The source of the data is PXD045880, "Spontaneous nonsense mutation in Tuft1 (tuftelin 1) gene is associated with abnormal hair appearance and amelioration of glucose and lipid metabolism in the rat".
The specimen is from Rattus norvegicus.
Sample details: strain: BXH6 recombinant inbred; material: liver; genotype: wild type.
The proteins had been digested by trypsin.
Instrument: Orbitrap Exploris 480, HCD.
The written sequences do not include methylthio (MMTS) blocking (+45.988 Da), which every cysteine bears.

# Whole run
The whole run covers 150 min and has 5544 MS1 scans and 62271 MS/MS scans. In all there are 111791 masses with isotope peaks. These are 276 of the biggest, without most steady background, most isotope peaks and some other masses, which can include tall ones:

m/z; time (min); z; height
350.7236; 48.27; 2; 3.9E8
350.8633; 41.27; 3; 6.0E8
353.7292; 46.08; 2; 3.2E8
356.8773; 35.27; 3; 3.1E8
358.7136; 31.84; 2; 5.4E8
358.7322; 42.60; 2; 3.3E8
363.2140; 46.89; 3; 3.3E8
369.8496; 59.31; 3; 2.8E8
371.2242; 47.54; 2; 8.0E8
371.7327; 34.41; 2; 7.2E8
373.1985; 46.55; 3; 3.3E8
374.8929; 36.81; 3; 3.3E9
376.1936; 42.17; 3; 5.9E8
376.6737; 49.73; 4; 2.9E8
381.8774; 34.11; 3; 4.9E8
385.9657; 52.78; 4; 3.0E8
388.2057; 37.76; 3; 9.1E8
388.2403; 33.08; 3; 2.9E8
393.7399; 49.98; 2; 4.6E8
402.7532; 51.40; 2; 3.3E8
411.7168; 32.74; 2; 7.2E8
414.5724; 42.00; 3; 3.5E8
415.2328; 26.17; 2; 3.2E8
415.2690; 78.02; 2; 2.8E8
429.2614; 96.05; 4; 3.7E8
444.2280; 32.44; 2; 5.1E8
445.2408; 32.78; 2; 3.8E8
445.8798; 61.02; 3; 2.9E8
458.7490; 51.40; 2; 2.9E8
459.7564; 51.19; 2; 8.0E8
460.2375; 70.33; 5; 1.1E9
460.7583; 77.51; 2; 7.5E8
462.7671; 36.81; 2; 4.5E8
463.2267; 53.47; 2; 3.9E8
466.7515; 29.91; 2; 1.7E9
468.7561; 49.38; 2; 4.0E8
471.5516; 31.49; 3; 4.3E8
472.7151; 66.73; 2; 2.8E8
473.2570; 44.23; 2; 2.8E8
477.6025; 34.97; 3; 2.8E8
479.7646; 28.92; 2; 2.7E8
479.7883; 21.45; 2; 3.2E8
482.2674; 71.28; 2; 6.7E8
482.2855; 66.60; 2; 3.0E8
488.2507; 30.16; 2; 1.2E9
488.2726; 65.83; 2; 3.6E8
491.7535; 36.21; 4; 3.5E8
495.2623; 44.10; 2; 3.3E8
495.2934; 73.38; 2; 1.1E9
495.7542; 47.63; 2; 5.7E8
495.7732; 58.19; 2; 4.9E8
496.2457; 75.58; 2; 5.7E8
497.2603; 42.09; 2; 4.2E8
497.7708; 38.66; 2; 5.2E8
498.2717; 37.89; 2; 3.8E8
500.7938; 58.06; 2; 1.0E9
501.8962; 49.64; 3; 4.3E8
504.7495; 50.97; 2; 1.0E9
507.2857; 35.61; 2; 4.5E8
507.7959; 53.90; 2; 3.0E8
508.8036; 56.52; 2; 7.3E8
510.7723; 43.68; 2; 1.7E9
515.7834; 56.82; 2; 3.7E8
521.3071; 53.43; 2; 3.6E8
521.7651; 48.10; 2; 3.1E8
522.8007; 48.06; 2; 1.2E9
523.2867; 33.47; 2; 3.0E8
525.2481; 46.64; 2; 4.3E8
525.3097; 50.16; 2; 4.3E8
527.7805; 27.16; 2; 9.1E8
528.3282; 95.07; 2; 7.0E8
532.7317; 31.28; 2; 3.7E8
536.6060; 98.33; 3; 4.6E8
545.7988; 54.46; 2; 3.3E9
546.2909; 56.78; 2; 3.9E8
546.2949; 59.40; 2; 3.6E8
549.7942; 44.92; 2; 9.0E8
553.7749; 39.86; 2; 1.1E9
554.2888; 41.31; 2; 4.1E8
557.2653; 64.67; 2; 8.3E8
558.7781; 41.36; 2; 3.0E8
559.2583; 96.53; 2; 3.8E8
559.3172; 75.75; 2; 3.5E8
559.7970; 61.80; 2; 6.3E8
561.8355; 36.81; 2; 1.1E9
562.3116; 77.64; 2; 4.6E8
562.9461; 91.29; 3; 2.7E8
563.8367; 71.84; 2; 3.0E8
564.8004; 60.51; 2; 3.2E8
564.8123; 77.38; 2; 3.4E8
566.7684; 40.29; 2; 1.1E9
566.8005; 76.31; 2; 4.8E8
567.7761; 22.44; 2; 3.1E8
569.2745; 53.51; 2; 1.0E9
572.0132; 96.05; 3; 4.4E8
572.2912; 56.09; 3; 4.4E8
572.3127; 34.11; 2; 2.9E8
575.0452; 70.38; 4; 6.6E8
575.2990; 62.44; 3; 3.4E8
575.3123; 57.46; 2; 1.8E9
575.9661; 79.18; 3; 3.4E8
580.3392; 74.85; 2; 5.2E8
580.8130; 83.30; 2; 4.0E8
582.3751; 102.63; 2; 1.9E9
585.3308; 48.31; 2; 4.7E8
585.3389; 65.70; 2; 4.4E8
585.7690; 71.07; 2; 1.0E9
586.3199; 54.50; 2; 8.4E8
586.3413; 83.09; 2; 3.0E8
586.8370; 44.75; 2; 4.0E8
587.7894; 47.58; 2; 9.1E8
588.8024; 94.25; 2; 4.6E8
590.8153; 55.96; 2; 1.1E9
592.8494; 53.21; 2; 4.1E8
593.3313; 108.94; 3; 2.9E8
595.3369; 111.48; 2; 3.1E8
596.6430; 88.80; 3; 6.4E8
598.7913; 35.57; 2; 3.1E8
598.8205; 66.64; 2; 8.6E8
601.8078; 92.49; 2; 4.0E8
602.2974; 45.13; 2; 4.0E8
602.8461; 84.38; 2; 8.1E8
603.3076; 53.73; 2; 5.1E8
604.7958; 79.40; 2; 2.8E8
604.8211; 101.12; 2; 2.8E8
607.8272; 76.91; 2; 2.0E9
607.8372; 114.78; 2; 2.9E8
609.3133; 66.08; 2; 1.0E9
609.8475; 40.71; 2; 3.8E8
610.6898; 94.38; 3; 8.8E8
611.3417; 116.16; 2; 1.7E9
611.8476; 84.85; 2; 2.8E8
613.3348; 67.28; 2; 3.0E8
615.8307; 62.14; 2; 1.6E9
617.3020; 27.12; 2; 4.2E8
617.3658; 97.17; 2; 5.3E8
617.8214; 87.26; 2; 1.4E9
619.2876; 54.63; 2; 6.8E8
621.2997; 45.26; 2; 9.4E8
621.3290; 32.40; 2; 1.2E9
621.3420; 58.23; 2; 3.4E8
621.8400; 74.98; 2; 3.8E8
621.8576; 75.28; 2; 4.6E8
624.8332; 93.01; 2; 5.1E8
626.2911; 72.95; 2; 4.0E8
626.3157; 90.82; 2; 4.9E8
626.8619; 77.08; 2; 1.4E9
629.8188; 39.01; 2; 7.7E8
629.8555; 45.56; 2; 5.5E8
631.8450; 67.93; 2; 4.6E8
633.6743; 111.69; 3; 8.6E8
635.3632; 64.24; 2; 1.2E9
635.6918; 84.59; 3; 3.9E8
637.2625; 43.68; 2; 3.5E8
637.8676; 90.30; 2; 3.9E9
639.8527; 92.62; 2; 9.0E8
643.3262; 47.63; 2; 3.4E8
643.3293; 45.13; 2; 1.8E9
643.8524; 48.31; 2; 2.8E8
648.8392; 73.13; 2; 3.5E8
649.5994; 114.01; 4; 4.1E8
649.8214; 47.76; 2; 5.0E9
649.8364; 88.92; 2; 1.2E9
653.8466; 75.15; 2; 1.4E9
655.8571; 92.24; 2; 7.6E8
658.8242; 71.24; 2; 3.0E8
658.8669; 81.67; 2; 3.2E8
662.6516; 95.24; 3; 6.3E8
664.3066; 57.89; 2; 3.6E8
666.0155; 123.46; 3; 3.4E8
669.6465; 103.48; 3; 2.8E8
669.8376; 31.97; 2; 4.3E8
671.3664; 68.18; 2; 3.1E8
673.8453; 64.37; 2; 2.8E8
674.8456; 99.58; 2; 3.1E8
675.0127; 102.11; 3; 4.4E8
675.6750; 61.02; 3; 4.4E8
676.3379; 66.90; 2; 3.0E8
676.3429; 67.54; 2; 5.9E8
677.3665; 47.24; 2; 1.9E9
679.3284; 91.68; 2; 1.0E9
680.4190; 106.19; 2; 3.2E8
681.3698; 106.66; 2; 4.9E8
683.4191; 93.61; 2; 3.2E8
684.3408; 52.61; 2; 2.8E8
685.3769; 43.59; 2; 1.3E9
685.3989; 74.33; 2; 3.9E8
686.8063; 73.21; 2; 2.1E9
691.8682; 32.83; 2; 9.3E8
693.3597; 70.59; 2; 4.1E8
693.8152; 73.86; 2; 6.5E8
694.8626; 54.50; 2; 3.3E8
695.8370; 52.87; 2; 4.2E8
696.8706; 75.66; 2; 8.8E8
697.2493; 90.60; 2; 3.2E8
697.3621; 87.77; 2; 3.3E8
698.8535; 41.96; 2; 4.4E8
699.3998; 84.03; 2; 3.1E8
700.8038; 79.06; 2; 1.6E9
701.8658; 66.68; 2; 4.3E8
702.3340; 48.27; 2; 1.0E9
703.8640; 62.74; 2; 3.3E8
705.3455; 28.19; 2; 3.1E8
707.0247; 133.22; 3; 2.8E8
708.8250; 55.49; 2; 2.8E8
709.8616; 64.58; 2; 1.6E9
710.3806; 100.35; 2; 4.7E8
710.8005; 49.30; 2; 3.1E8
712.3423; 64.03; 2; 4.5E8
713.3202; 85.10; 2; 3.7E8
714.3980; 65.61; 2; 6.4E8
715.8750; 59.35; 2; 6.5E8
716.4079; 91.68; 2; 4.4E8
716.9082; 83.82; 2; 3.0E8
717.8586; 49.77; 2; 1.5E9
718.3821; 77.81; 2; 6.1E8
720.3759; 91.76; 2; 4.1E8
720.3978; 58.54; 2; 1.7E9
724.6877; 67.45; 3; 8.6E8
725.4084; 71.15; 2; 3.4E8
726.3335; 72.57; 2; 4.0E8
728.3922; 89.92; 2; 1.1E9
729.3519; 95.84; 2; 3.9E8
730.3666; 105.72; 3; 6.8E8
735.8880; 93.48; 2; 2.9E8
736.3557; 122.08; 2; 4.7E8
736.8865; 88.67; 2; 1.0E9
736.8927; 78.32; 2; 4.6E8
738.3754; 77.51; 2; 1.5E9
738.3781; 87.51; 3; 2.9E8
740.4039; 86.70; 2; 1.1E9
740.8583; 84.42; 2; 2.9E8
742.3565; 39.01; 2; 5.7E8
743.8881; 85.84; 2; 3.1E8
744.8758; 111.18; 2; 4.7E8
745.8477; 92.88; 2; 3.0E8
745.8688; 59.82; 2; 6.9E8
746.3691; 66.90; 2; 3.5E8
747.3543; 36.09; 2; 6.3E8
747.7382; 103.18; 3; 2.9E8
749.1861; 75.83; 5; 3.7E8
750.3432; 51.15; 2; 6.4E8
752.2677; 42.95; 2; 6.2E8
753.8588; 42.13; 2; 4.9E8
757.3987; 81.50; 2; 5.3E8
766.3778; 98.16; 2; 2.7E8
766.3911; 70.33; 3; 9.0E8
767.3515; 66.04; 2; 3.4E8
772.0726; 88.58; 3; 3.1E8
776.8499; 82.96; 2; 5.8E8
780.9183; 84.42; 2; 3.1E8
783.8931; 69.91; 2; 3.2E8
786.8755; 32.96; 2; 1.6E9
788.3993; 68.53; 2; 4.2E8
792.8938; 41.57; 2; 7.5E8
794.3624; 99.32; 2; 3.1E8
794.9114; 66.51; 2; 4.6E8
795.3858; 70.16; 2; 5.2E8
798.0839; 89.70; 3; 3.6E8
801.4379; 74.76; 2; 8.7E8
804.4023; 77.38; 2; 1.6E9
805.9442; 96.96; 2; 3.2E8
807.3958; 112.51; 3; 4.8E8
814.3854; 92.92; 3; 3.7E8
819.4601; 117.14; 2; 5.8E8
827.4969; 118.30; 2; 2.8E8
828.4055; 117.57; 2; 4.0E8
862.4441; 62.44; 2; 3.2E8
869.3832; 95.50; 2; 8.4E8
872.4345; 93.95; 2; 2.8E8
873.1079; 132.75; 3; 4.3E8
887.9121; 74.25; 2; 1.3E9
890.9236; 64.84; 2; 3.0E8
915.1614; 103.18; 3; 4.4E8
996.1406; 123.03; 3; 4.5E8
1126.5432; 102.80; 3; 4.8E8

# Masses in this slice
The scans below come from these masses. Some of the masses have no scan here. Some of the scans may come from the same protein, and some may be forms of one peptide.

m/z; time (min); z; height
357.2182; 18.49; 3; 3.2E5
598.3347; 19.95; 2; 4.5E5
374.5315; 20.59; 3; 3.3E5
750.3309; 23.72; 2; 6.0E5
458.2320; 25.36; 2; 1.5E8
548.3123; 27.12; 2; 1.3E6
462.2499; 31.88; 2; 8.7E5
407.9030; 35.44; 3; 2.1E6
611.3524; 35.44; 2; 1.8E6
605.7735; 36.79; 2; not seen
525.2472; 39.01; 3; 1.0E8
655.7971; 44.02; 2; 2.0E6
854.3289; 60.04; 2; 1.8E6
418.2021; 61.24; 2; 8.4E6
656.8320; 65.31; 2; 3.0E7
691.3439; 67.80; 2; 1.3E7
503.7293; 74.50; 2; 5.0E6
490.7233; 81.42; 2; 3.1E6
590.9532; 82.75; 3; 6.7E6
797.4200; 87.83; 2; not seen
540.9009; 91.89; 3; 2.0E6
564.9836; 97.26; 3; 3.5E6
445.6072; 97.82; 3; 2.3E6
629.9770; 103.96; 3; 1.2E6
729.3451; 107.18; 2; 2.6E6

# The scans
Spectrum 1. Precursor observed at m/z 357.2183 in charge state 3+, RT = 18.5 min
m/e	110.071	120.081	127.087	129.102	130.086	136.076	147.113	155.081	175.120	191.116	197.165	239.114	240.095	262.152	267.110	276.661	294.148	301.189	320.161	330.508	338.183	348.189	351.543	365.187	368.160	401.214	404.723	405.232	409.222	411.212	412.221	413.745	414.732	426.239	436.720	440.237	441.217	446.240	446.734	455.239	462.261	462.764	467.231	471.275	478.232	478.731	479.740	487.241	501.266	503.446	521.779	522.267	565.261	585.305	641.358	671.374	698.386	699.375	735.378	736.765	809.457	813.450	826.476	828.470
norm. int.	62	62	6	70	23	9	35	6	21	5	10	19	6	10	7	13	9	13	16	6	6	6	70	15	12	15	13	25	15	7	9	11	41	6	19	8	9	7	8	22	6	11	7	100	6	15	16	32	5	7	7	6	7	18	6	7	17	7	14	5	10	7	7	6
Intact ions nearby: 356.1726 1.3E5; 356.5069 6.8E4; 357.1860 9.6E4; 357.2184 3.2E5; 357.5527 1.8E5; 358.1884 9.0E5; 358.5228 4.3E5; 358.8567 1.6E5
Top candidate: KILREEGPK - 98%
Protein: Electrogenic aspartate/glutamate antiporter SLC25A13, mitochondrial (Slc25a13, F1LZW6)
Ions assigned: 129.102 [y(1)-H2O]; 130.086 [y(1)-NH3]; 147.113 [y(1)]; 301.189 [y(3)]; 351.543 [precursor-NH3³⁺]; 405.232 [b(7)-NH3²⁺]; 412.221 [y(4)-H2O]; 413.745 [b(7)²⁺]; 414.732 [y(7)²⁺]; 462.261 [b(8)²⁺]; 462.764 [y(8)-NH3²⁺]; 471.275 [y(8)²⁺]; 809.457 [b(7)-NH3]; 826.476 [b(7)]; 828.470 [y(7)]

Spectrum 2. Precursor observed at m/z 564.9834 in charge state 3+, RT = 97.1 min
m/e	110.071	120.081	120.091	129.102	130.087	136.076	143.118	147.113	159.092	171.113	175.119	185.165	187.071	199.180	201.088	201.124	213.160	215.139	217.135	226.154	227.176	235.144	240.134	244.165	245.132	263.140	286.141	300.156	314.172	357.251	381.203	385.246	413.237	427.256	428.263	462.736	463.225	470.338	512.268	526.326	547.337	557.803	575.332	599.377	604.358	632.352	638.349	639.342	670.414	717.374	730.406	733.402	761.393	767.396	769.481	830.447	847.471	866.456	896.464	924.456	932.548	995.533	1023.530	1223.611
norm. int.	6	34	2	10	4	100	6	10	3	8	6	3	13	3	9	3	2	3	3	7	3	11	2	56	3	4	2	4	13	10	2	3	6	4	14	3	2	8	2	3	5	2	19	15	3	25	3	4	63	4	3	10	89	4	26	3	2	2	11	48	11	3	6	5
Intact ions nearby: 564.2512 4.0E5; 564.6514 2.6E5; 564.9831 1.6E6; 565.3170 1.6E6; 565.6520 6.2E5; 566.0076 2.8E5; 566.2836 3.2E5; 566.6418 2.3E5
Top candidate: RLSAFGEYVAEILPK - 99%
Protein: NADH dehydrogenase [ubiquinone] iron-sulfur protein 3, mitochondrial (Ndufs3, D3ZG43)
Ions assigned: 120.081 [immonium F]; 129.102 [y(1)-H2O]; 130.087 [y(1)-NH3]; 136.076 [immonium Y]; 143.118 [internal-VA-CO]; 147.113 [y(1)]; 171.113 [internal-VA]; 187.071 [internal-GE]; 199.180 [internal-IL-CO]; 201.088 [internal-AE]; 201.124 [internal-LS]; 226.154 [y(2)-H2O]; 227.176 [internal-IL]; 235.144 [internal-YV-CO]; 244.165 [y(2)]; 263.140 [internal-YV]; 300.156 [internal-VAE]; 314.172 [internal-AEI]; 357.251 [y(3)]; 381.203 [b(7)²⁺]; 385.246 [y(7)²⁺]; 413.237 [internal-VAEI]; 427.256 [internal-AEIL]; 428.263 [b(4)]; 462.736 [b(8)²⁺]; 470.338 [y(4)]; 512.268 [b(9)²⁺]; 547.337 [a(5)]; 575.332 [b(5)]; 599.377 [y(5)]; 604.358 [a(6)]; 632.352 [b(6)]; 670.414 [y(6)]; 733.402 [a(7)]; 761.393 [b(7)]; 769.481 [y(7)]; 896.464 [a(8)]; 924.456 [b(8)]; 932.548 [y(8)]; 995.533 [a(9)]; 1023.530 [b(9)]; 1223.611 [b(11)]

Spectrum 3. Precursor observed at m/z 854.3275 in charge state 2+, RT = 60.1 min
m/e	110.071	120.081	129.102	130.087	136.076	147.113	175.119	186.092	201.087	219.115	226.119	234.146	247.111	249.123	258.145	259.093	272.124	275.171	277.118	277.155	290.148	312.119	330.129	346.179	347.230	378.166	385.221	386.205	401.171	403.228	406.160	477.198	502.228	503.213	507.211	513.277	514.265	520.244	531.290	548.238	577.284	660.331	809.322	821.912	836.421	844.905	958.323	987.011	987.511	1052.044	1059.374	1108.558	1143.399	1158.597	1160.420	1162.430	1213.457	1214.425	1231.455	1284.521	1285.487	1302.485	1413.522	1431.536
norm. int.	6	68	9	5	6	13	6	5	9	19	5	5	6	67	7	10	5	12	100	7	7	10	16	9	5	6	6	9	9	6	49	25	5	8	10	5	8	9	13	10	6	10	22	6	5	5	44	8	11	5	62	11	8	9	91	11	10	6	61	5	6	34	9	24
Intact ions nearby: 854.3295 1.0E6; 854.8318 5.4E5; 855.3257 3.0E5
Top candidate: FEEAATTCCEQQQK - 99%
Protein: Afamin (Afm, P36953)
Ions assigned: 120.081 [immonium F]; 129.102 [y(1)-H2O]; 130.087 [y(1)-NH3]; 147.113 [y(1)]; 201.087 [internal-EA]; 249.123 [a(2)]; 258.145 [y(2)-NH3]; 259.093 [internal-EE]; 272.124 [internal-EAA]; 275.171 [y(2)]; 277.118 [b(2)]; 312.119 [internal-EEA-H2O]; 330.129 [internal-EEA]; 378.166 [a(3)]; 385.221 [y(3)-H2O]; 386.205 [y(3)-NH3]; 403.228 [y(3)]; 406.160 [b(3)]; 477.198 [b(4)]; 513.277 [y(4)-H2O]; 514.265 [y(4)-NH3]; 520.244 [a(5)]; 531.290 [y(4)]; 548.238 [b(5)]; 660.331 [y(5)]; 809.322 [y(6)]; 958.323 [y(7)]; 1059.374 [y(8)]; 1143.399 [y(9)-NH3]; 1160.420 [y(9)]; 1213.457 [y(10)-H2O]; 1214.425 [y(10)-NH3]; 1231.455 [y(10)]; 1302.485 [y(11)]; 1413.522 [y(12)-H2O]; 1431.536 [y(12)]

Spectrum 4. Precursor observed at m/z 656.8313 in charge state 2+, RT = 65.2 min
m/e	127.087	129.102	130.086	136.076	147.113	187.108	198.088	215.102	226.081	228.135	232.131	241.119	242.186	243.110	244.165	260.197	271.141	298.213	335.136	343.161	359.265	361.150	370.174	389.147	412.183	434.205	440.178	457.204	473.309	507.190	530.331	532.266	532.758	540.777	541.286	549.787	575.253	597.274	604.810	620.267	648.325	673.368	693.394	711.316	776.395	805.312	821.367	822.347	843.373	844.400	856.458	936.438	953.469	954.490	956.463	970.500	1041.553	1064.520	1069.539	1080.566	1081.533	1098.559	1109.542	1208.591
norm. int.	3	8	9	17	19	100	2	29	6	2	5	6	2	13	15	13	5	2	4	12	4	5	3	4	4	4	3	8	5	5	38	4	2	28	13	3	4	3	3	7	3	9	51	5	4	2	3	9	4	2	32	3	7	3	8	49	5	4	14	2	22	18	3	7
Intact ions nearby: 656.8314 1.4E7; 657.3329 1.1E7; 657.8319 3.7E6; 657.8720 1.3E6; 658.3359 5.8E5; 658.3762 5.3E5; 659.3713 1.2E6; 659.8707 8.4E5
Top candidate: DVQNYYGNVLK - 99%
Protein: Arsenite methyltransferase (As3mt, Q8VHT6)
Ions assigned: 129.102 [y(1)-H2O]; 130.086 [y(1)-NH3]; 136.076 [immonium Y]; 147.113 [y(1)]; 187.108 [a(2)]; 215.102 [b(2)]; 228.135 [internal-VQ]; 242.186 [y(2)-H2O]; 243.110 [internal-QN]; 260.197 [y(2)]; 271.141 [internal-GNV]; 335.136 [internal-YGN]; 343.161 [b(3)]; 359.265 [y(3)]; 434.205 [internal-YGNV]; 440.178 [b(4)-NH3]; 457.204 [b(4)]; 473.309 [y(4)]; 530.331 [y(5)]; 549.787 [y(9)²⁺]; 620.267 [b(5)]; 693.394 [y(6)]; 822.347 [b(7)-H2O]; 856.458 [y(7)]; 953.469 [y(8)-NH3]; 970.500 [y(8)]; 1081.533 [y(9)-NH3]; 1098.559 [y(9)]

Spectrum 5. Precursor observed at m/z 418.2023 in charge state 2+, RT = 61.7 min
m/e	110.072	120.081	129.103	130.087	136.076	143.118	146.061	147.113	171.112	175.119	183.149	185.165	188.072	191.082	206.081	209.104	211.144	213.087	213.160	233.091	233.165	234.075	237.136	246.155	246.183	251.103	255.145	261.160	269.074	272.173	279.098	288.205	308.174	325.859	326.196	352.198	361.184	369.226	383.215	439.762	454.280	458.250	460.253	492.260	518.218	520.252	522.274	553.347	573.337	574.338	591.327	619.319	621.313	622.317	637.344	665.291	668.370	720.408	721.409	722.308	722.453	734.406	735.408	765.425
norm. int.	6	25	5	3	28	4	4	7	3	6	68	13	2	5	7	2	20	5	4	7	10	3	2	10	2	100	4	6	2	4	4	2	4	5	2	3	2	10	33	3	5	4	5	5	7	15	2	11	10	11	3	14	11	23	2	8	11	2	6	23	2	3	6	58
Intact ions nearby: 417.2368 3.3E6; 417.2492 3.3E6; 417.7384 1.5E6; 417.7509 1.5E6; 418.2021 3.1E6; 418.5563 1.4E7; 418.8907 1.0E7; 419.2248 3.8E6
Top candidate: IGFCPPR - 99%
Protein: Arsenite methyltransferase (As3mt, Q8VHT6)
Ions assigned: 120.081 [immonium F]; 143.118 [a(2)]; 171.112 [b(2)]; 175.119 [y(1)]; 251.103 [y(4)-NH3²⁺]; 255.145 [y(2)-NH3]; 272.173 [y(2)]; 352.198 [y(3)-NH3]; 369.226 [y(3)]; 518.218 [y(4)]; 665.291 [y(5)]; 722.308 [y(6)]
Likely also present: DYPLPDVAHVK (3+), giving 147.113 [y(1)]; 246.183 [y(2)]; 279.098 [b(2)]; 454.280 [y(4)]; 553.347 [y(5)]; 668.370 [y(6)]; 765.425 [y(7)]

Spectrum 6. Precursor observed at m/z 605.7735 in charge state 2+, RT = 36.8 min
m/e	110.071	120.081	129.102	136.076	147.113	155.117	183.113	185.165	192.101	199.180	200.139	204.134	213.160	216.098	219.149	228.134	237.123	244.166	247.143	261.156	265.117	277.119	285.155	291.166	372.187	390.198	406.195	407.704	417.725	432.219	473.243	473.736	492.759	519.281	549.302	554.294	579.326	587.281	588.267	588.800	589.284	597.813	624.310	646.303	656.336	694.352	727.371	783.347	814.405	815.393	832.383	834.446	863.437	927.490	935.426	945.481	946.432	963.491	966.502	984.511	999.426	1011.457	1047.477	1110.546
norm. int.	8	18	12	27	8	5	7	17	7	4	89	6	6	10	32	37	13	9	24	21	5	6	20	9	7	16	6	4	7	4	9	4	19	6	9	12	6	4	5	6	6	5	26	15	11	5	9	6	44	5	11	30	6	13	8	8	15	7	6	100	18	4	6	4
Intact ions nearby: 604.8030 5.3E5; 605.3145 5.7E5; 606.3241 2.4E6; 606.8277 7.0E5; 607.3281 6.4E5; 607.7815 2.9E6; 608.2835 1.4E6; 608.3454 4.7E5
Top candidate: YTNWGTDEPK - 90%
Protein: Macrophage mannose receptor 1 (Mrc1, D3ZD31)
Ions assigned: 129.102 [y(1)-H2O]; 136.076 [immonium Y]; 147.113 [y(1)]; 237.123 [a(2)]; 244.166 [y(2)]; 265.117 [b(2)]; 589.284 [y(5)]; 646.303 [y(6)]; 832.383 [y(7)]; 946.432 [y(8)]; 1047.477 [y(9)]

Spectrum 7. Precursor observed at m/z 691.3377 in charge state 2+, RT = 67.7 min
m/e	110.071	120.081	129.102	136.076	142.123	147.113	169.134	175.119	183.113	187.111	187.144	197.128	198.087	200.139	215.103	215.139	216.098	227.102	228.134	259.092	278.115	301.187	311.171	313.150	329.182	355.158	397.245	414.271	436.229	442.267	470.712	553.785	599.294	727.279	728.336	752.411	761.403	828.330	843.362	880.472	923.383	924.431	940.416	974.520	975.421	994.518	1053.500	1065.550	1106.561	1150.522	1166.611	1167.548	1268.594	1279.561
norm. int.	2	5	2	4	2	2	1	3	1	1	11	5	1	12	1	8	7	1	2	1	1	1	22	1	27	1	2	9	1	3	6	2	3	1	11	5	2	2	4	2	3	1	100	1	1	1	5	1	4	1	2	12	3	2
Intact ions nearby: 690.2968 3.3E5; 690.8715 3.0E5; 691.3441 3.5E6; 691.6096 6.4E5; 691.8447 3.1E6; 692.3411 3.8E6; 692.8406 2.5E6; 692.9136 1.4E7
Top candidate: ITNIPDEYFNR - 90%
Protein: Lumican (Lum, P51886)
Ions assigned: 120.081 [immonium F]; 136.076 [immonium Y]; 175.119 [y(1)]; 187.144 [a(2)]; 197.128 [b(2)-H2O]; 198.087 [internal-TN-H2O]; 200.139 [internal-NI-CO]; 215.139 [b(2)]; 216.098 [internal-TN]; 228.134 [internal-NI]; 301.187 [a(3)]; 311.171 [b(3)-H2O]; 329.182 [b(3)]; 414.271 [a(4)]; 436.229 [y(3)]; 442.267 [b(4)]; 470.712 [y(7)²⁺]; 599.294 [y(4)]; 728.336 [y(5)]; 843.362 [y(6)]; 923.383 [y(7)-NH3]; 940.416 [y(7)]; 1053.500 [y(8)]; 1150.522 [y(9)-NH3]; 1167.548 [y(9)]; 1268.594 [y(10)]

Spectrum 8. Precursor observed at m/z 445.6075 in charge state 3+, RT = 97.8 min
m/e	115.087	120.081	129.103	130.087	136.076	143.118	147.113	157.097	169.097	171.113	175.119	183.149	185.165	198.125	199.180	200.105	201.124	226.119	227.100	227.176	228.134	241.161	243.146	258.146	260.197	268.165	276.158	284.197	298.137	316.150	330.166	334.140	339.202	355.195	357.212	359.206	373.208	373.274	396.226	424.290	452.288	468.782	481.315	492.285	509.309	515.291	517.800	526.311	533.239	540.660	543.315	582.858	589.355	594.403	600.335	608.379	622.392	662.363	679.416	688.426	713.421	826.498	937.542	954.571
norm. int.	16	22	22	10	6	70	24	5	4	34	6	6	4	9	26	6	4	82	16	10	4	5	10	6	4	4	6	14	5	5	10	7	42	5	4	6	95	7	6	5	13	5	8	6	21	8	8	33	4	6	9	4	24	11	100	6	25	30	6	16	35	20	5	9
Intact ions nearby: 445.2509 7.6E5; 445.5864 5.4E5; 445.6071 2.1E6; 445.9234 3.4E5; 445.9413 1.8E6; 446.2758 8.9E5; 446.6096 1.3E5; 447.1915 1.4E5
Top candidate: GLLPQLLGVAPEK - 60%; else GLIPQLIGVAPEK - 35%
Protein: Electrogenic aspartate/glutamate antiporter SLC25A13, mitochondrial (Slc25a13, F1LZW6) (or a close relative)
Ions assigned (best match): 129.103 [y(1)-H2O]; 130.087 [y(1)-NH3]; 143.118 [a(2)]; 147.113 [y(1)]; 157.097 [internal-GV]; 169.097 [internal-AP]; 171.113 [b(2)]; 198.125 [internal-PQ-CO]; 199.180 [internal-LL-CO]; 226.119 [internal-PQ]; 227.176 [internal-LL]; 228.134 [internal-GVA]; 258.146 [y(2)-H2O]; 268.165 [internal-VAP]; 276.158 [y(2)]; 284.197 [b(3)]; 339.202 [internal-LPQ]; 355.195 [y(3)-H2O]; 357.212 [y(7)²⁺]; 373.208 [y(3)]; 452.288 [internal-LLPQ]; 468.782 [y(9)-H2O²⁺]; 481.315 [a(5)]; 492.285 [b(5)-NH3]; 509.309 [b(5)]; 517.800 [y(10)-NH3²⁺]; 526.311 [y(10)²⁺]; 543.315 [y(5)]; 582.858 [y(11)²⁺]; 600.335 [y(6)]; 608.379 [internal-PQLLGV]; 622.392 [b(6)]; 713.421 [y(7)]; 826.498 [y(8)]; 937.542 [y(9)-NH3]; 954.571 [y(9)]

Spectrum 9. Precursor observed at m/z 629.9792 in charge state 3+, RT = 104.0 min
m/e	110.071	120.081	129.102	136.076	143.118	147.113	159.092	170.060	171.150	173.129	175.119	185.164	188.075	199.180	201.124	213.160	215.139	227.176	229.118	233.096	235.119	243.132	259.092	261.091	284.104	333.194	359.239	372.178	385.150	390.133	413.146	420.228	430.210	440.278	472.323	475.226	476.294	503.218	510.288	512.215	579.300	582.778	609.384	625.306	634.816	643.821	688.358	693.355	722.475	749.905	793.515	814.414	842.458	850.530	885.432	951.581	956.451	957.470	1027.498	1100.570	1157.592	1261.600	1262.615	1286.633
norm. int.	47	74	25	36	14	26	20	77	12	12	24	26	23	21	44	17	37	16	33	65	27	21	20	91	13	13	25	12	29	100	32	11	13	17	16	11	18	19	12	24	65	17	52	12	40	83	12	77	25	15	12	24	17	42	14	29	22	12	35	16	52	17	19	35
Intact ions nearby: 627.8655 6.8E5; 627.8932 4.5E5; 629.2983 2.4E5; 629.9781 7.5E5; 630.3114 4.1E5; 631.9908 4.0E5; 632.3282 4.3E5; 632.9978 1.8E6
Top candidate: MEEIVEGCTGALHILAR - 99%
Protein: Catenin beta-1 (Ctnnb1, Q9WU82) (or a close relative)
Ions assigned: 110.071 [immonium H]; 175.119 [y(1)]; 185.164 [internal-IV-CO]; 199.180 [internal-IL-CO]; 201.124 [internal-VE-CO]; 213.160 [internal-IV]; 215.139 [internal-EI-CO]; 227.176 [internal-IL]; 229.118 [internal-VE]; 233.096 [a(2)]; 243.132 [internal-EI]; 259.092 [internal-EE]; 261.091 [b(2)]; 359.239 [y(3)]; 372.178 [internal-EEI]; 390.133 [b(3)]; 472.323 [y(4)]; 475.226 [a(4)]; 476.294 [y(9)²⁺]; 503.218 [b(4)]; 579.300 [y(11)²⁺]; 609.384 [y(5)]; 634.816 [y(12)-H2O²⁺]; 643.821 [y(12)²⁺]; 693.355 [y(13)²⁺]; 722.475 [y(6)]; 749.905 [y(14)²⁺]; 814.414 [y(15)²⁺]; 850.530 [y(8)]; 951.581 [y(9)]; 1100.570 [y(10)]; 1157.592 [y(11)]; 1286.633 [y(12)]

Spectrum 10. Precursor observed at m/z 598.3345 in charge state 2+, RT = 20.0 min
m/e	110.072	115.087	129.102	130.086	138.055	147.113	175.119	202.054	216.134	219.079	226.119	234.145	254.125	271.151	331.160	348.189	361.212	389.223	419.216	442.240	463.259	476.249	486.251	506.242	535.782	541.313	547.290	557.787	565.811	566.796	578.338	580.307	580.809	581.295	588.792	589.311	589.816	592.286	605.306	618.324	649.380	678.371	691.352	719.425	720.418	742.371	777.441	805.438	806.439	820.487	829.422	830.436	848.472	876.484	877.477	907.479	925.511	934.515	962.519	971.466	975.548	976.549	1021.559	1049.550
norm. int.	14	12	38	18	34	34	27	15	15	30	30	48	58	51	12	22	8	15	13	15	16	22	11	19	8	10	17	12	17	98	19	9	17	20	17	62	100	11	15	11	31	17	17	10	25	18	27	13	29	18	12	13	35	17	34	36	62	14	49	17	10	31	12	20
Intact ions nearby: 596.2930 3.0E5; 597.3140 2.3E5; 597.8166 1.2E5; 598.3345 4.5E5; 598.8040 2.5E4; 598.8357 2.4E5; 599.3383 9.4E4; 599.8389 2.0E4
Top candidate: NRPPLAAGANSK - 99%
Protein: Solute carrier family 25 member 3 (Tmpo, A0A8I6AFR4)
Ions assigned: 129.102 [y(1)-H2O]; 130.086 [y(1)-NH3]; 147.113 [y(1)]; 216.134 [y(2)-H2O]; 234.145 [y(2)]; 254.125 [b(2)-NH3]; 271.151 [b(2)]; 331.160 [y(3)-NH3]; 348.189 [y(3)]; 389.223 [b(8)²⁺]; 463.259 [y(10)²⁺]; 476.249 [y(5)]; 541.313 [y(11)²⁺]; 547.290 [y(6)]; 578.338 [b(5)]; 589.816 [precursor-NH3²⁺]; 618.324 [y(7)]; 649.380 [b(6)]; 720.418 [b(7)]; 777.441 [b(8)]; 820.487 [a(9)]; 848.472 [b(9)]; 925.511 [y(10)]; 962.519 [b(10)]; 1021.559 [a(11)]; 1049.550 [b(11)]

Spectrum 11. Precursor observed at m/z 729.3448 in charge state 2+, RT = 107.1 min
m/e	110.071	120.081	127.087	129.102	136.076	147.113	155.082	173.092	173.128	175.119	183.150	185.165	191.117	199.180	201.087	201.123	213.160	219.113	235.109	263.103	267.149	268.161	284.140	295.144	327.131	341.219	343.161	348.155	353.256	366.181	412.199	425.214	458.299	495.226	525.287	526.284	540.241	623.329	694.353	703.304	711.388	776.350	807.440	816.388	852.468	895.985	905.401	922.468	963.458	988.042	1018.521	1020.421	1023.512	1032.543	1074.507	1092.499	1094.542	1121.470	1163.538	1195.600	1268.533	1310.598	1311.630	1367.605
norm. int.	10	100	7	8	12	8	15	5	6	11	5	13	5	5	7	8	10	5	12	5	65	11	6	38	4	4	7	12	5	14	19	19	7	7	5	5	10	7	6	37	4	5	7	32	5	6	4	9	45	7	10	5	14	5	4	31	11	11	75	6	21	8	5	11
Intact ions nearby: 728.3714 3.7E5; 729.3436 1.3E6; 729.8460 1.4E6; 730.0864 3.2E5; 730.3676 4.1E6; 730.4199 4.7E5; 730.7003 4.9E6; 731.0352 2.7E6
Top candidate: FFAEFLYDYSR - 99%
Protein: Afamin (Afm, P36953)
Ions assigned: 120.081 [immonium F]; 136.076 [immonium Y]; 173.092 [internal-AE-CO]; 175.119 [y(1)]; 191.117 [internal-FA-CO]; 201.087 [internal-AE]; 219.113 [internal-FA]; 267.149 [a(2)]; 295.144 [b(2)]; 348.155 [internal-FAE]; 366.181 [b(3)]; 425.214 [y(3)]; 495.226 [b(4)]; 540.241 [y(4)]; 703.304 [y(5)]; 816.388 [y(6)]; 963.458 [y(7)]; 1092.499 [y(8)]; 1163.538 [y(9)]; 1310.598 [y(10)]

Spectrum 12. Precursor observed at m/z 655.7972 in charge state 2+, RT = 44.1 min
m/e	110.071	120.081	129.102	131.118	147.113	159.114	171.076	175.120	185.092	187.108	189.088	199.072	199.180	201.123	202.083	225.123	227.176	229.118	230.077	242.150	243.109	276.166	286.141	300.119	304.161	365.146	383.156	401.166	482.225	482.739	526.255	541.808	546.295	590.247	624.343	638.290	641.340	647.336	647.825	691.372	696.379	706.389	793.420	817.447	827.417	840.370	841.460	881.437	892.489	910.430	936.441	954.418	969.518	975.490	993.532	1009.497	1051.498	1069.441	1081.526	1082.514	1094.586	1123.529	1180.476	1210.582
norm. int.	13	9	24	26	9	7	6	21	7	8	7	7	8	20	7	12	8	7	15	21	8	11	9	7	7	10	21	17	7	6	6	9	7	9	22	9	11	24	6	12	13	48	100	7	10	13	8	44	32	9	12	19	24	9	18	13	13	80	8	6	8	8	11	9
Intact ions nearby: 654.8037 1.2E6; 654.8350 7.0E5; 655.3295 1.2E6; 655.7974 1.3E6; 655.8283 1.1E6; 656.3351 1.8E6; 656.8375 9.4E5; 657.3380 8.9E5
Top candidate: LQDNCTNSITR - 99%
Protein: Transmembrane protein 120A (Tmem120a, Q5HZE2)
Ions assigned: 175.120 [y(1)]; 225.123 [b(2)-NH3]; 242.150 [b(2)]; 276.166 [y(2)]; 590.247 [y(10)-H2O²⁺]; 691.372 [y(6)]; 840.370 [y(7)]; 954.418 [y(8)]; 1069.441 [y(9)]; 1180.476 [y(10)-NH3]

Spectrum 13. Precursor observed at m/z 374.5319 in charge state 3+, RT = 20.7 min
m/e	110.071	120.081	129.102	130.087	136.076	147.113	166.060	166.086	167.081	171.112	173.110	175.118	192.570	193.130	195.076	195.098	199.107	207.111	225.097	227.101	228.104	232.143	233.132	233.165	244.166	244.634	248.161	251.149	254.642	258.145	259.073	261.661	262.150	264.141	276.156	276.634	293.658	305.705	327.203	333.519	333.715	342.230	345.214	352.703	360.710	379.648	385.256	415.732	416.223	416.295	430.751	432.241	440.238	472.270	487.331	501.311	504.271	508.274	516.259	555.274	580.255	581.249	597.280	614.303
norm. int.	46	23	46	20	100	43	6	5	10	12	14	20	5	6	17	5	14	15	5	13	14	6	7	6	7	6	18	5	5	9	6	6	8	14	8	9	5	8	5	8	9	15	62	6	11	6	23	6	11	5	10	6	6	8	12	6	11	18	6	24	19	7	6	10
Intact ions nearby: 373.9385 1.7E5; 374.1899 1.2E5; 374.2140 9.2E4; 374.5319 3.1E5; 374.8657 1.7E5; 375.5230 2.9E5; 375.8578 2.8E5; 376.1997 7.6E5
Top candidate: NM(ox)RPVYPTK - 99%
Protein: Ectonucleotide pyrophosphatase/phosphodiesterase family member 1 (Enpp1, Q924C3)
Ions assigned: 129.102 [y(1)-H2O]; 130.087 [y(1)-NH3]; 136.076 [immonium Y]; 147.113 [y(1)]; 173.110 [y(3)²⁺]; 248.161 [y(2)]; 254.642 [y(4)²⁺]; 327.203 [y(3)-H2O]; 345.214 [y(3)]; 352.703 [y(6)²⁺]; 430.751 [y(7)²⁺]; 472.270 [y(8)-CH4SO²⁺]; 504.271 [y(8)²⁺]; 508.274 [y(4)]; 597.280 [b(5)-NH3]; 614.303 [b(5)]

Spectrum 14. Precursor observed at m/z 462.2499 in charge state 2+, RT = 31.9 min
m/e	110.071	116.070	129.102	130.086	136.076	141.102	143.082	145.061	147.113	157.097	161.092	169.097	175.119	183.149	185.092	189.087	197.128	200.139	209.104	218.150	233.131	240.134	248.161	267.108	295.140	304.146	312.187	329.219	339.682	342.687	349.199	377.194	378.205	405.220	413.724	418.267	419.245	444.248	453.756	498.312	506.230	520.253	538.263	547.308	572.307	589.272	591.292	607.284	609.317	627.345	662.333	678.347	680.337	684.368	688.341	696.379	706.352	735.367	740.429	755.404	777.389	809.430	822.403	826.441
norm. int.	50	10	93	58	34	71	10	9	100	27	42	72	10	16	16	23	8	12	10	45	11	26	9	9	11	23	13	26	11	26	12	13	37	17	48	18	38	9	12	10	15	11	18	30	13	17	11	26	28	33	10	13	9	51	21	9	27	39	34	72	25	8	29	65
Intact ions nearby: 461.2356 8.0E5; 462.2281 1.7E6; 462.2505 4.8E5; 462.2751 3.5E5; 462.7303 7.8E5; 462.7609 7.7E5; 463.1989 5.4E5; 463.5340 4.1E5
Top candidate: KEDHPGIK - 35%; else SARDVFTK - 10%; else something else - 55%
Protein: Glutathione S-transferase omega-1 (Gsto1, Q9Z339), if the peptide is right
Ions assigned (best match): 110.071 [immonium H]; 129.102 [y(1)-H2O]; 130.086 [y(1)-NH3]; 147.113 [y(1)]; 240.134 [b(2)-H2O]; 295.140 [b(5)-H2O²⁺]; 304.146 [b(5)²⁺]; 589.272 [b(5)-H2O]; 607.284 [b(5)]; 777.389 [b(7)]

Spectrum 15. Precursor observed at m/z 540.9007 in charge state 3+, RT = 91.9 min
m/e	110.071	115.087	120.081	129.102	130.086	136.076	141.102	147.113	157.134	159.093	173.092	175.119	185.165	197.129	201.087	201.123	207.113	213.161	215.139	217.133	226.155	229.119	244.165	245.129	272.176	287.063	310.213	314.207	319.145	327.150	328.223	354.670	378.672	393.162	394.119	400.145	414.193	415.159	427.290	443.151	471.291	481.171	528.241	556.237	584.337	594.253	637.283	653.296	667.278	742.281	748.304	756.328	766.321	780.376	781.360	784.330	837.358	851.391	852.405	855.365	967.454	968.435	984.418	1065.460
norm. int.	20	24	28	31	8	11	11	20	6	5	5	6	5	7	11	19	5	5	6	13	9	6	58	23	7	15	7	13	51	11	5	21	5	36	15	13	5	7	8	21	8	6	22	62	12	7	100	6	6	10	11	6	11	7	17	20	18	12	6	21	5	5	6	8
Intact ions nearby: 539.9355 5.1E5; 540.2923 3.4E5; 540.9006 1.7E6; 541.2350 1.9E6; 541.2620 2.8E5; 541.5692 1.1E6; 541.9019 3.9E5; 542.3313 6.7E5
Top candidate: GVCHIPMAEPFCPK - 99%
Protein: S-methyl-5'-thioadenosine phosphorylase (Mtap, Q7TP15)
Ions assigned: 110.071 [immonium H]; 120.081 [immonium F]; 129.102 [a(2)]; 130.086 [y(1)-NH3]; 147.113 [y(1)]; 173.092 [internal-AE-CO]; 201.087 [internal-AE]; 217.133 [internal-PF-CO]; 226.155 [y(2)-H2O]; 244.165 [y(2)]; 245.129 [internal-PF]; 287.063 [internal-CH]; 319.145 [y(5)²⁺]; 327.150 [b(6)²⁺]; 393.162 [y(3)]; 400.145 [internal-CHI]; 415.159 [a(4)]; 443.151 [b(4)]; 528.241 [a(5)]; 556.237 [b(5)]; 637.283 [y(5)]; 653.296 [b(6)]; 748.304 [y(6)-H2O]; 766.321 [y(6)]; 784.330 [b(7)]; 837.358 [y(7)]; 855.365 [b(8)]; 984.418 [b(9)]; 1065.460 [y(9)]

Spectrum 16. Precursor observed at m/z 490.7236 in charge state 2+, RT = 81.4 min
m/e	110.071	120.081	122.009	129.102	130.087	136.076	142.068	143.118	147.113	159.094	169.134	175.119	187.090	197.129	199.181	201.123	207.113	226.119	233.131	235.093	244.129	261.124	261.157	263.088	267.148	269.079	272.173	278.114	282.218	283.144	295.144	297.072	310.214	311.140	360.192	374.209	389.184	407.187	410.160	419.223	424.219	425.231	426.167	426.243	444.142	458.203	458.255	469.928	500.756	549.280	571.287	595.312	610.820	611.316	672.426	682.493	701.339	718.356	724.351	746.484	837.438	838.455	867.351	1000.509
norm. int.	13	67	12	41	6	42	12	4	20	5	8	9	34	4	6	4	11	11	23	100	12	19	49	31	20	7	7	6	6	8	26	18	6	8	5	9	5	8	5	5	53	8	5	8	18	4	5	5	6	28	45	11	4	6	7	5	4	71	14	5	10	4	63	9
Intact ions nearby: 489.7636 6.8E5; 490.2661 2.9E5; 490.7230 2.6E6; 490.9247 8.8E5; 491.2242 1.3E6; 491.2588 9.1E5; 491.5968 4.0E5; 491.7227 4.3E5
Top candidate: LCFFYNK - 99%
Protein: Afamin (Afm, P36953)
Ions assigned: 120.081 [immonium F]; 129.102 [y(1)-H2O]; 130.087 [y(1)-NH3]; 136.076 [immonium Y]; 147.113 [y(1)]; 235.093 [a(2)]; 244.129 [y(2)-NH3]; 261.157 [y(2)]; 263.088 [b(2)]; 267.148 [internal-FF-CO]; 269.079 [internal-CF-CO]; 278.114 [internal-YN]; 283.144 [internal-FY-CO]; 295.144 [internal-FF]; 297.072 [internal-CF]; 311.140 [internal-FY]; 410.160 [b(3)]; 424.219 [y(3)]; 444.142 [internal-CFF]; 571.287 [y(4)]; 718.356 [y(5)]; 867.351 [y(6)]
Likely also present: M(ox)LIPYIEHWPR (3+), giving 175.119 [y(1)]; 261.124 [b(2)]; 272.173 [y(2)]; 374.209 [b(3)]; 595.312 [y(4)]; 724.351 [y(5)]; 837.438 [y(6)]

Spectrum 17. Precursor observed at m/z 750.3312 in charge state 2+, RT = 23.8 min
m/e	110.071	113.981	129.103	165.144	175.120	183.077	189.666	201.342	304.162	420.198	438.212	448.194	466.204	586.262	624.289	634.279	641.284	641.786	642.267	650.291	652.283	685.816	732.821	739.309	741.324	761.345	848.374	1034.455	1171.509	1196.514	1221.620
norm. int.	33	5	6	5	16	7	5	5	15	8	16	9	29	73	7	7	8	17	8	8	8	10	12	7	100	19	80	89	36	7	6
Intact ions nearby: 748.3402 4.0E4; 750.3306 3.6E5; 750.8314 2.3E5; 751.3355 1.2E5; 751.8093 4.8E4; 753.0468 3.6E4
Top candidate: EAQHWSEQAEER - 99%
Protein: Golgin subfamily A member 2 (Golga2, Q62839)
Ions assigned: 110.071 [immonium H]; 175.120 [y(1)]; 183.077 [b(2)-H2O]; 304.162 [y(2)]; 438.212 [a(4)]; 448.194 [b(4)-H2O]; 466.204 [b(4)]; 586.262 [y(9)²⁺]; 624.289 [a(5)]; 634.279 [b(5)-H2O]; 641.284 [y(10)-H2O²⁺]; 641.786 [y(10)-NH3²⁺]; 650.291 [y(10)²⁺]; 652.283 [b(5)]; 685.816 [y(11)²⁺]; 739.309 [b(6)]; 741.324 [precursor-H2O²⁺]; 761.345 [y(6)]; 848.374 [y(7)]; 1034.455 [y(8)]; 1171.509 [y(9)]; 1196.514 [b(10)]

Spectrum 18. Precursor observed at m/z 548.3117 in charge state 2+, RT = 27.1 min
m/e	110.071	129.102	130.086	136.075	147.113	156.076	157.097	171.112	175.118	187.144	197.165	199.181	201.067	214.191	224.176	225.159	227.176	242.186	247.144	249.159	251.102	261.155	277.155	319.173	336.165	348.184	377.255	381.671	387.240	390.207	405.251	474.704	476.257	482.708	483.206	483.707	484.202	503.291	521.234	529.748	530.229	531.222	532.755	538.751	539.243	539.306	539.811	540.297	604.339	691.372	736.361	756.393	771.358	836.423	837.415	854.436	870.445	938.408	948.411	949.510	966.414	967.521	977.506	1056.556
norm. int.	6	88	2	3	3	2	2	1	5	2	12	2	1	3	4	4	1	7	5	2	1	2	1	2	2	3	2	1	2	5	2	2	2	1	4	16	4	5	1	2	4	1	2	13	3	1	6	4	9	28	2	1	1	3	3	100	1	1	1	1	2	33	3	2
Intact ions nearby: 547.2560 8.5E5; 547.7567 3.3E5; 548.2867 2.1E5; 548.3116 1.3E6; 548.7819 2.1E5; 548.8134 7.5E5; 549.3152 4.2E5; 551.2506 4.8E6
Top candidate: KIYSTLAGSR - 99%
Protein: Electrogenic aspartate/glutamate antiporter SLC25A13, mitochondrial (Slc25a13, F1LZW6)
Ions assigned: 136.075 [immonium Y]; 175.118 [y(1)]; 214.191 [a(2)]; 224.176 [b(2)-H2O]; 225.159 [b(2)-NH3]; 242.186 [b(2)]; 249.159 [internal-IY-CO]; 251.102 [internal-YS]; 277.155 [internal-IY]; 319.173 [y(3)]; 377.255 [a(3)]; 387.240 [b(3)-H2O]; 390.207 [y(4)]; 405.251 [b(3)]; 503.291 [y(5)]; 539.306 [precursor-H2O²⁺]; 604.339 [y(6)]; 691.372 [y(7)]; 836.423 [y(8)-H2O]; 837.415 [y(8)-NH3]; 854.436 [y(8)]; 949.510 [y(9)-H2O]; 967.521 [y(9)]

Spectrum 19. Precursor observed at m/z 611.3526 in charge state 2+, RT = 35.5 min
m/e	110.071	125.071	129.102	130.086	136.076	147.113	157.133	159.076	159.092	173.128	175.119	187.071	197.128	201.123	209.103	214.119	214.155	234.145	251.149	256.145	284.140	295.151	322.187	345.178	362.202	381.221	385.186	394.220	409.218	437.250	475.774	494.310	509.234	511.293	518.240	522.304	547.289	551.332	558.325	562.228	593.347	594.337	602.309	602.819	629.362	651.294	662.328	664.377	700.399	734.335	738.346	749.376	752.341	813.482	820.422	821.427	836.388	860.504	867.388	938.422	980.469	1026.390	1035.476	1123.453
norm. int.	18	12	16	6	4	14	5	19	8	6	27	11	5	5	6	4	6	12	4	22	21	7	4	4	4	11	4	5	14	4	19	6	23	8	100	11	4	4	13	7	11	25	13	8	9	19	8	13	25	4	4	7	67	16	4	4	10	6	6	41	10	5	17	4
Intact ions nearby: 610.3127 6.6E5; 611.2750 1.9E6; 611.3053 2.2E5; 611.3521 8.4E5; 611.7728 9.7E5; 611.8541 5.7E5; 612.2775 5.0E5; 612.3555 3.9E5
Top candidate: SLAHLAAPVQSK - 99%
Protein: Golgin subfamily A member 2 (Golga2, Q62839)
Ions assigned: 110.071 [immonium H]; 129.102 [y(1)-H2O]; 130.086 [y(1)-NH3]; 147.113 [y(1)]; 173.128 [a(2)]; 201.123 [b(2)]; 234.145 [y(2)]; 322.187 [internal-LAH]; 345.178 [y(3)-NH3]; 362.202 [y(3)]; 381.221 [b(8)²⁺]; 409.218 [b(4)]; 475.774 [y(9)²⁺]; 494.310 [a(5)]; 511.293 [y(10)²⁺]; 522.304 [b(5)]; 558.325 [y(5)]; 629.362 [y(6)]; 664.377 [b(7)]; 700.399 [y(7)]; 813.482 [y(8)]; 860.504 [b(9)]
Likely also present: DAPWTSNSSEK (2+), giving 187.071 [b(2)]; 651.294 [y(6)]; 752.341 [y(7)]; 938.422 [y(8)]; 1035.476 [y(9)]

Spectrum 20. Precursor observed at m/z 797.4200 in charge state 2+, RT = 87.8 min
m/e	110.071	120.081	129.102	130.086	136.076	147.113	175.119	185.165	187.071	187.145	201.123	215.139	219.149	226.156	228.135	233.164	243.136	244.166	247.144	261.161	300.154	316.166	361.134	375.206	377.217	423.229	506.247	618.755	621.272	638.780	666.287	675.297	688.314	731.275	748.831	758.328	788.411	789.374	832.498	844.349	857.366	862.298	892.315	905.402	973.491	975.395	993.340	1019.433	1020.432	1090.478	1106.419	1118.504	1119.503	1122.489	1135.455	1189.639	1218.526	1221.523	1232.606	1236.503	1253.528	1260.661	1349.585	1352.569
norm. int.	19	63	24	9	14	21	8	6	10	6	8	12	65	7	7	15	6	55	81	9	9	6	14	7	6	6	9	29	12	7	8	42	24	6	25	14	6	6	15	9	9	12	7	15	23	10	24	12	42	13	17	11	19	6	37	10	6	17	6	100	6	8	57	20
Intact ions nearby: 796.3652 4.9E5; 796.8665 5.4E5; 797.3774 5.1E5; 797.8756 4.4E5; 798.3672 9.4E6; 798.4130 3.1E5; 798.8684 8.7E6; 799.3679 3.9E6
Top candidate: VSFADNQGLALTMVK - 90%
Protein: Protein phosphatase 1 regulatory subunit 3B (Ppp1r3b, Q6IN01)
Ions assigned: 120.081 [immonium F]; 129.102 [y(1)-H2O]; 130.086 [y(1)-NH3]; 147.113 [y(1)]; 316.166 [b(3)-H2O]; 377.217 [y(3)]; 788.411 [precursor-H2O²⁺]; 832.498 [y(8)]; 1260.661 [y(12)]
Likely also present: VFITDDFHDMMPK (2+), giving 244.166 [y(2)]; 247.144 [b(2)]; 375.206 [y(3)]; 506.247 [y(4)]; 621.272 [y(5)]; 758.328 [y(6)]; 905.402 [y(7)]; 1020.432 [y(8)]; 1090.478 [b(9)]; 1135.455 [y(9)]; 1221.523 [b(10)]; 1236.503 [y(10)]; 1349.585 [y(11)]; 1352.569 [b(11)]

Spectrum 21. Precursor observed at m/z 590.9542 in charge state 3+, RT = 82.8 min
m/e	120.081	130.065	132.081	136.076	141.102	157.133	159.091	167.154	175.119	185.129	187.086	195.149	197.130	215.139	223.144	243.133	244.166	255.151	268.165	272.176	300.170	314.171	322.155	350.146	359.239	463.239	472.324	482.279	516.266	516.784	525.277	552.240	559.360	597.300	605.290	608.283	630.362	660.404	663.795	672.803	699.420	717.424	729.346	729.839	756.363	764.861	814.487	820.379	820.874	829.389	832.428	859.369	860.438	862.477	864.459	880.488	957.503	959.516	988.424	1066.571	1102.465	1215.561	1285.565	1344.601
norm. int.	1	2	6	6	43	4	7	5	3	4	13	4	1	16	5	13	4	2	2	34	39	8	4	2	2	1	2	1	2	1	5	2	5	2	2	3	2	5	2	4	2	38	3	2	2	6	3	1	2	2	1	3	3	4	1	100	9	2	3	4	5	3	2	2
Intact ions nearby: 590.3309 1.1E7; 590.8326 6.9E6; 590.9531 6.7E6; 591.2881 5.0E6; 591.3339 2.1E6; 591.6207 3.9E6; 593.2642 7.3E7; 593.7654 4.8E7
Top candidate: LEALELNECIDHTPK - 99%
Protein: Glutathione S-transferase omega-1 (Gsto1, Q9Z339)
Ions assigned: 215.139 [a(2)]; 243.133 [b(2)]; 244.166 [y(2)]; 314.171 [b(3)]; 482.279 [y(4)]; 597.300 [y(5)]; 608.283 [y(10)²⁺]; 663.795 [y(11)-H2O²⁺]; 672.803 [y(11)²⁺]; 729.346 [y(12)²⁺]; 764.861 [y(13)²⁺]; 820.379 [y(14)-H2O²⁺]; 820.874 [y(14)-NH3²⁺]; 829.389 [y(14)²⁺]; 859.369 [y(7)]; 988.424 [y(8)]; 1102.465 [y(9)]; 1215.561 [y(10)]; 1344.601 [y(11)]

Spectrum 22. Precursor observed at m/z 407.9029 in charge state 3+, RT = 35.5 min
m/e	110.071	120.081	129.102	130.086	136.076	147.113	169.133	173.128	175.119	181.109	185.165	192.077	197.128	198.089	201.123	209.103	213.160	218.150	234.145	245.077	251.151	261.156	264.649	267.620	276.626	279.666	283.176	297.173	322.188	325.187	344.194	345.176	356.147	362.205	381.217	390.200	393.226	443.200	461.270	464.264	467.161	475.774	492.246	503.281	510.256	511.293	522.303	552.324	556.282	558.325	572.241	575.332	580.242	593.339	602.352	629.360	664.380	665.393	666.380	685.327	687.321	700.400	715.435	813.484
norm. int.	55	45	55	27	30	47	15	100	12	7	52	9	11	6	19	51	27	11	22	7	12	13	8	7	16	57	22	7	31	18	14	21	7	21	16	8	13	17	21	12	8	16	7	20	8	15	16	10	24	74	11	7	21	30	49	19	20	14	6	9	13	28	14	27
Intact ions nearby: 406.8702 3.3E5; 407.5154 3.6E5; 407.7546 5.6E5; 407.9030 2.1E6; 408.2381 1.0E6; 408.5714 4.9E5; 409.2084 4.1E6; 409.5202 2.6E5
The same neutral mass as scan 19, at another charge and at about the same time. Shared peaks include that scan's y(2), y(3), y(5), y(6), y(7), y(8), y(9)²⁺ and y(10)²⁺.
Top candidate: SLAHLAAPVQSK - 99%
Protein: Golgin subfamily A member 2 (Golga2, Q62839)
Ions assigned: 110.071 [immonium H]; 129.102 [y(1)-H2O]; 130.086 [y(1)-NH3]; 147.113 [y(1)]; 169.133 [internal-PV-CO]; 173.128 [a(2)]; 181.109 [internal-AH-CO]; 197.128 [internal-PV]; 201.123 [b(2)]; 209.103 [internal-AH]; 234.145 [y(2)]; 251.151 [internal-HL]; 279.666 [y(5)²⁺]; 297.173 [b(6)²⁺]; 322.188 [internal-LAH]; 325.187 [internal-PVQ]; 344.194 [y(3)-H2O]; 345.176 [y(3)-NH3]; 362.205 [y(3)]; 381.217 [b(8)²⁺]; 393.226 [internal-AHLA]; 461.270 [y(4)]; 475.774 [y(9)²⁺]; 511.293 [y(10)²⁺]; 522.303 [b(5)]; 558.325 [y(5)]; 575.332 [b(6)-H2O]; 593.339 [b(6)]; 629.360 [y(6)]; 664.380 [b(7)]; 700.400 [y(7)]; 813.484 [y(8)]

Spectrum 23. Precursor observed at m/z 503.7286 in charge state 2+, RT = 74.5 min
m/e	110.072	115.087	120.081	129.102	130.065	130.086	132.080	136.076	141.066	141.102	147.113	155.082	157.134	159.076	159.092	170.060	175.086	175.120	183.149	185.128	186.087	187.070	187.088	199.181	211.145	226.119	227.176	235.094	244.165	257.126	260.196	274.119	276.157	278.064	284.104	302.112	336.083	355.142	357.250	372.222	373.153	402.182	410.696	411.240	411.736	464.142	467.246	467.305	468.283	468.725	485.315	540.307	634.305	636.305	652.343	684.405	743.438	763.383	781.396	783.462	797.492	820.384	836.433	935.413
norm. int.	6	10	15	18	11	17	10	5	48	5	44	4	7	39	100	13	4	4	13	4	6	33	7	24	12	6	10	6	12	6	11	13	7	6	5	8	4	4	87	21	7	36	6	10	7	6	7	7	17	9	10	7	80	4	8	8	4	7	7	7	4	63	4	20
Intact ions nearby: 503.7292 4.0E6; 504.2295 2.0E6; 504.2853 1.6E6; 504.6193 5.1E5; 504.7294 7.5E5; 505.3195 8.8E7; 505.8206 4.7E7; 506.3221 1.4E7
Top candidate: ADWCQPLK - 99%
Protein: Afamin (Afm, P36953)
Ions assigned: 129.102 [y(1)-H2O]; 130.086 [y(1)-NH3]; 147.113 [y(1)]; 159.076 [a(2)]; 159.092 [immonium W]; 183.149 [internal-PL-CO]; 187.070 [b(2)]; 211.145 [internal-PL]; 226.119 [internal-QP]; 260.196 [y(2)]; 274.119 [internal-DW-CO]; 278.064 [internal-CQ]; 302.112 [internal-DW]; 336.083 [internal-WC]; 355.142 [b(3)-H2O]; 357.250 [y(3)]; 373.153 [b(3)]; 402.182 [y(6)-NH3²⁺]; 410.696 [y(6)²⁺]; 464.142 [internal-WCQ]; 468.283 [y(4)-NH3]; 634.305 [y(5)]; 820.384 [y(6)]; 935.413 [y(7)]

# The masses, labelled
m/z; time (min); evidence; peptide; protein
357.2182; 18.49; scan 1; KILREEGPK; Slc25a13
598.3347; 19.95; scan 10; NRPPLAAGANSK; Tmpo
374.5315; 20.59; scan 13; NM(ox)RPVYPTK; Enpp1
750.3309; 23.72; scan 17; EAQHWSEQAEER; Golga2
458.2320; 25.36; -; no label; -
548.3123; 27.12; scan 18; KIYSTLAGSR; Slc25a13
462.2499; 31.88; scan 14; KEDHPGIK (only a guess); Gsto1, if the peptide is right
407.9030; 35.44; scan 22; SLAHLAAPVQSK; Golga2
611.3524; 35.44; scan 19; SLAHLAAPVQSK; Golga2
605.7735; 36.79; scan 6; YTNWGTDEPK; Mrc1
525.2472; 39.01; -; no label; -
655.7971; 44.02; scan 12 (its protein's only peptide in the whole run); LQDNCTNSITR; Tmem120a (rests on one peptide)
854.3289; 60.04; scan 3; FEEAATTCCEQQQK; Afm
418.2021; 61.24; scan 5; IGFCPPR; As3mt
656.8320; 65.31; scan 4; DVQNYYGNVLK; As3mt
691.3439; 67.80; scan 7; ITNIPDEYFNR; Lum
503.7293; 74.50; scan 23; ADWCQPLK; Afm
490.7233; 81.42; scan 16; LCFFYNK; Afm
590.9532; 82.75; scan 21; LEALELNECIDHTPK; Gsto1
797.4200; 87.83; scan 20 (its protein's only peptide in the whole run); VSFADNQGLALTMVK; Ppp1r3b (rests on one peptide)
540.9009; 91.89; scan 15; GVCHIPMAEPFCPK; Mtap
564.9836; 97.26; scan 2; RLSAFGEYVAEILPK; Ndufs3
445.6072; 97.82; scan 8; GLLPQLLGVAPEK (I or L uncertain); Slc25a13 (or a close relative)
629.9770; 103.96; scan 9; MEEIVEGCTGALHILAR; Ctnnb1 (or a close relative)
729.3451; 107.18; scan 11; FFAEFLYDYSR; Afm

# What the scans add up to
- Scans 1, 8 and 18: 3 peptides of Electrogenic aspartate/glutamate antiporter SLC25A13, mitochondrial (Slc25a13, F1LZW6). These scans cover residues 235-244, 394-406 and 569-577 of its 676 residues. 1 of the peptides could also come from a close relative.
- Scans 3, 11, 16 and 23: 4 peptides of Afamin (Afm, P36953). These scans cover residues 123-129, 185-198, 350-360 and 533-540 of its 608 residues.
- Scans 4 and 5: 2 peptides of Arsenite methyltransferase (As3mt, Q8VHT6). These scans cover residues 12-22 and 223-229 of its 369 residues.
- Scans 17, 19 and 22: 2 peptides of Golgin subfamily A member 2 (Golga2, Q62839). These scans cover residues 510-521 and 763-774 of its 998 residues.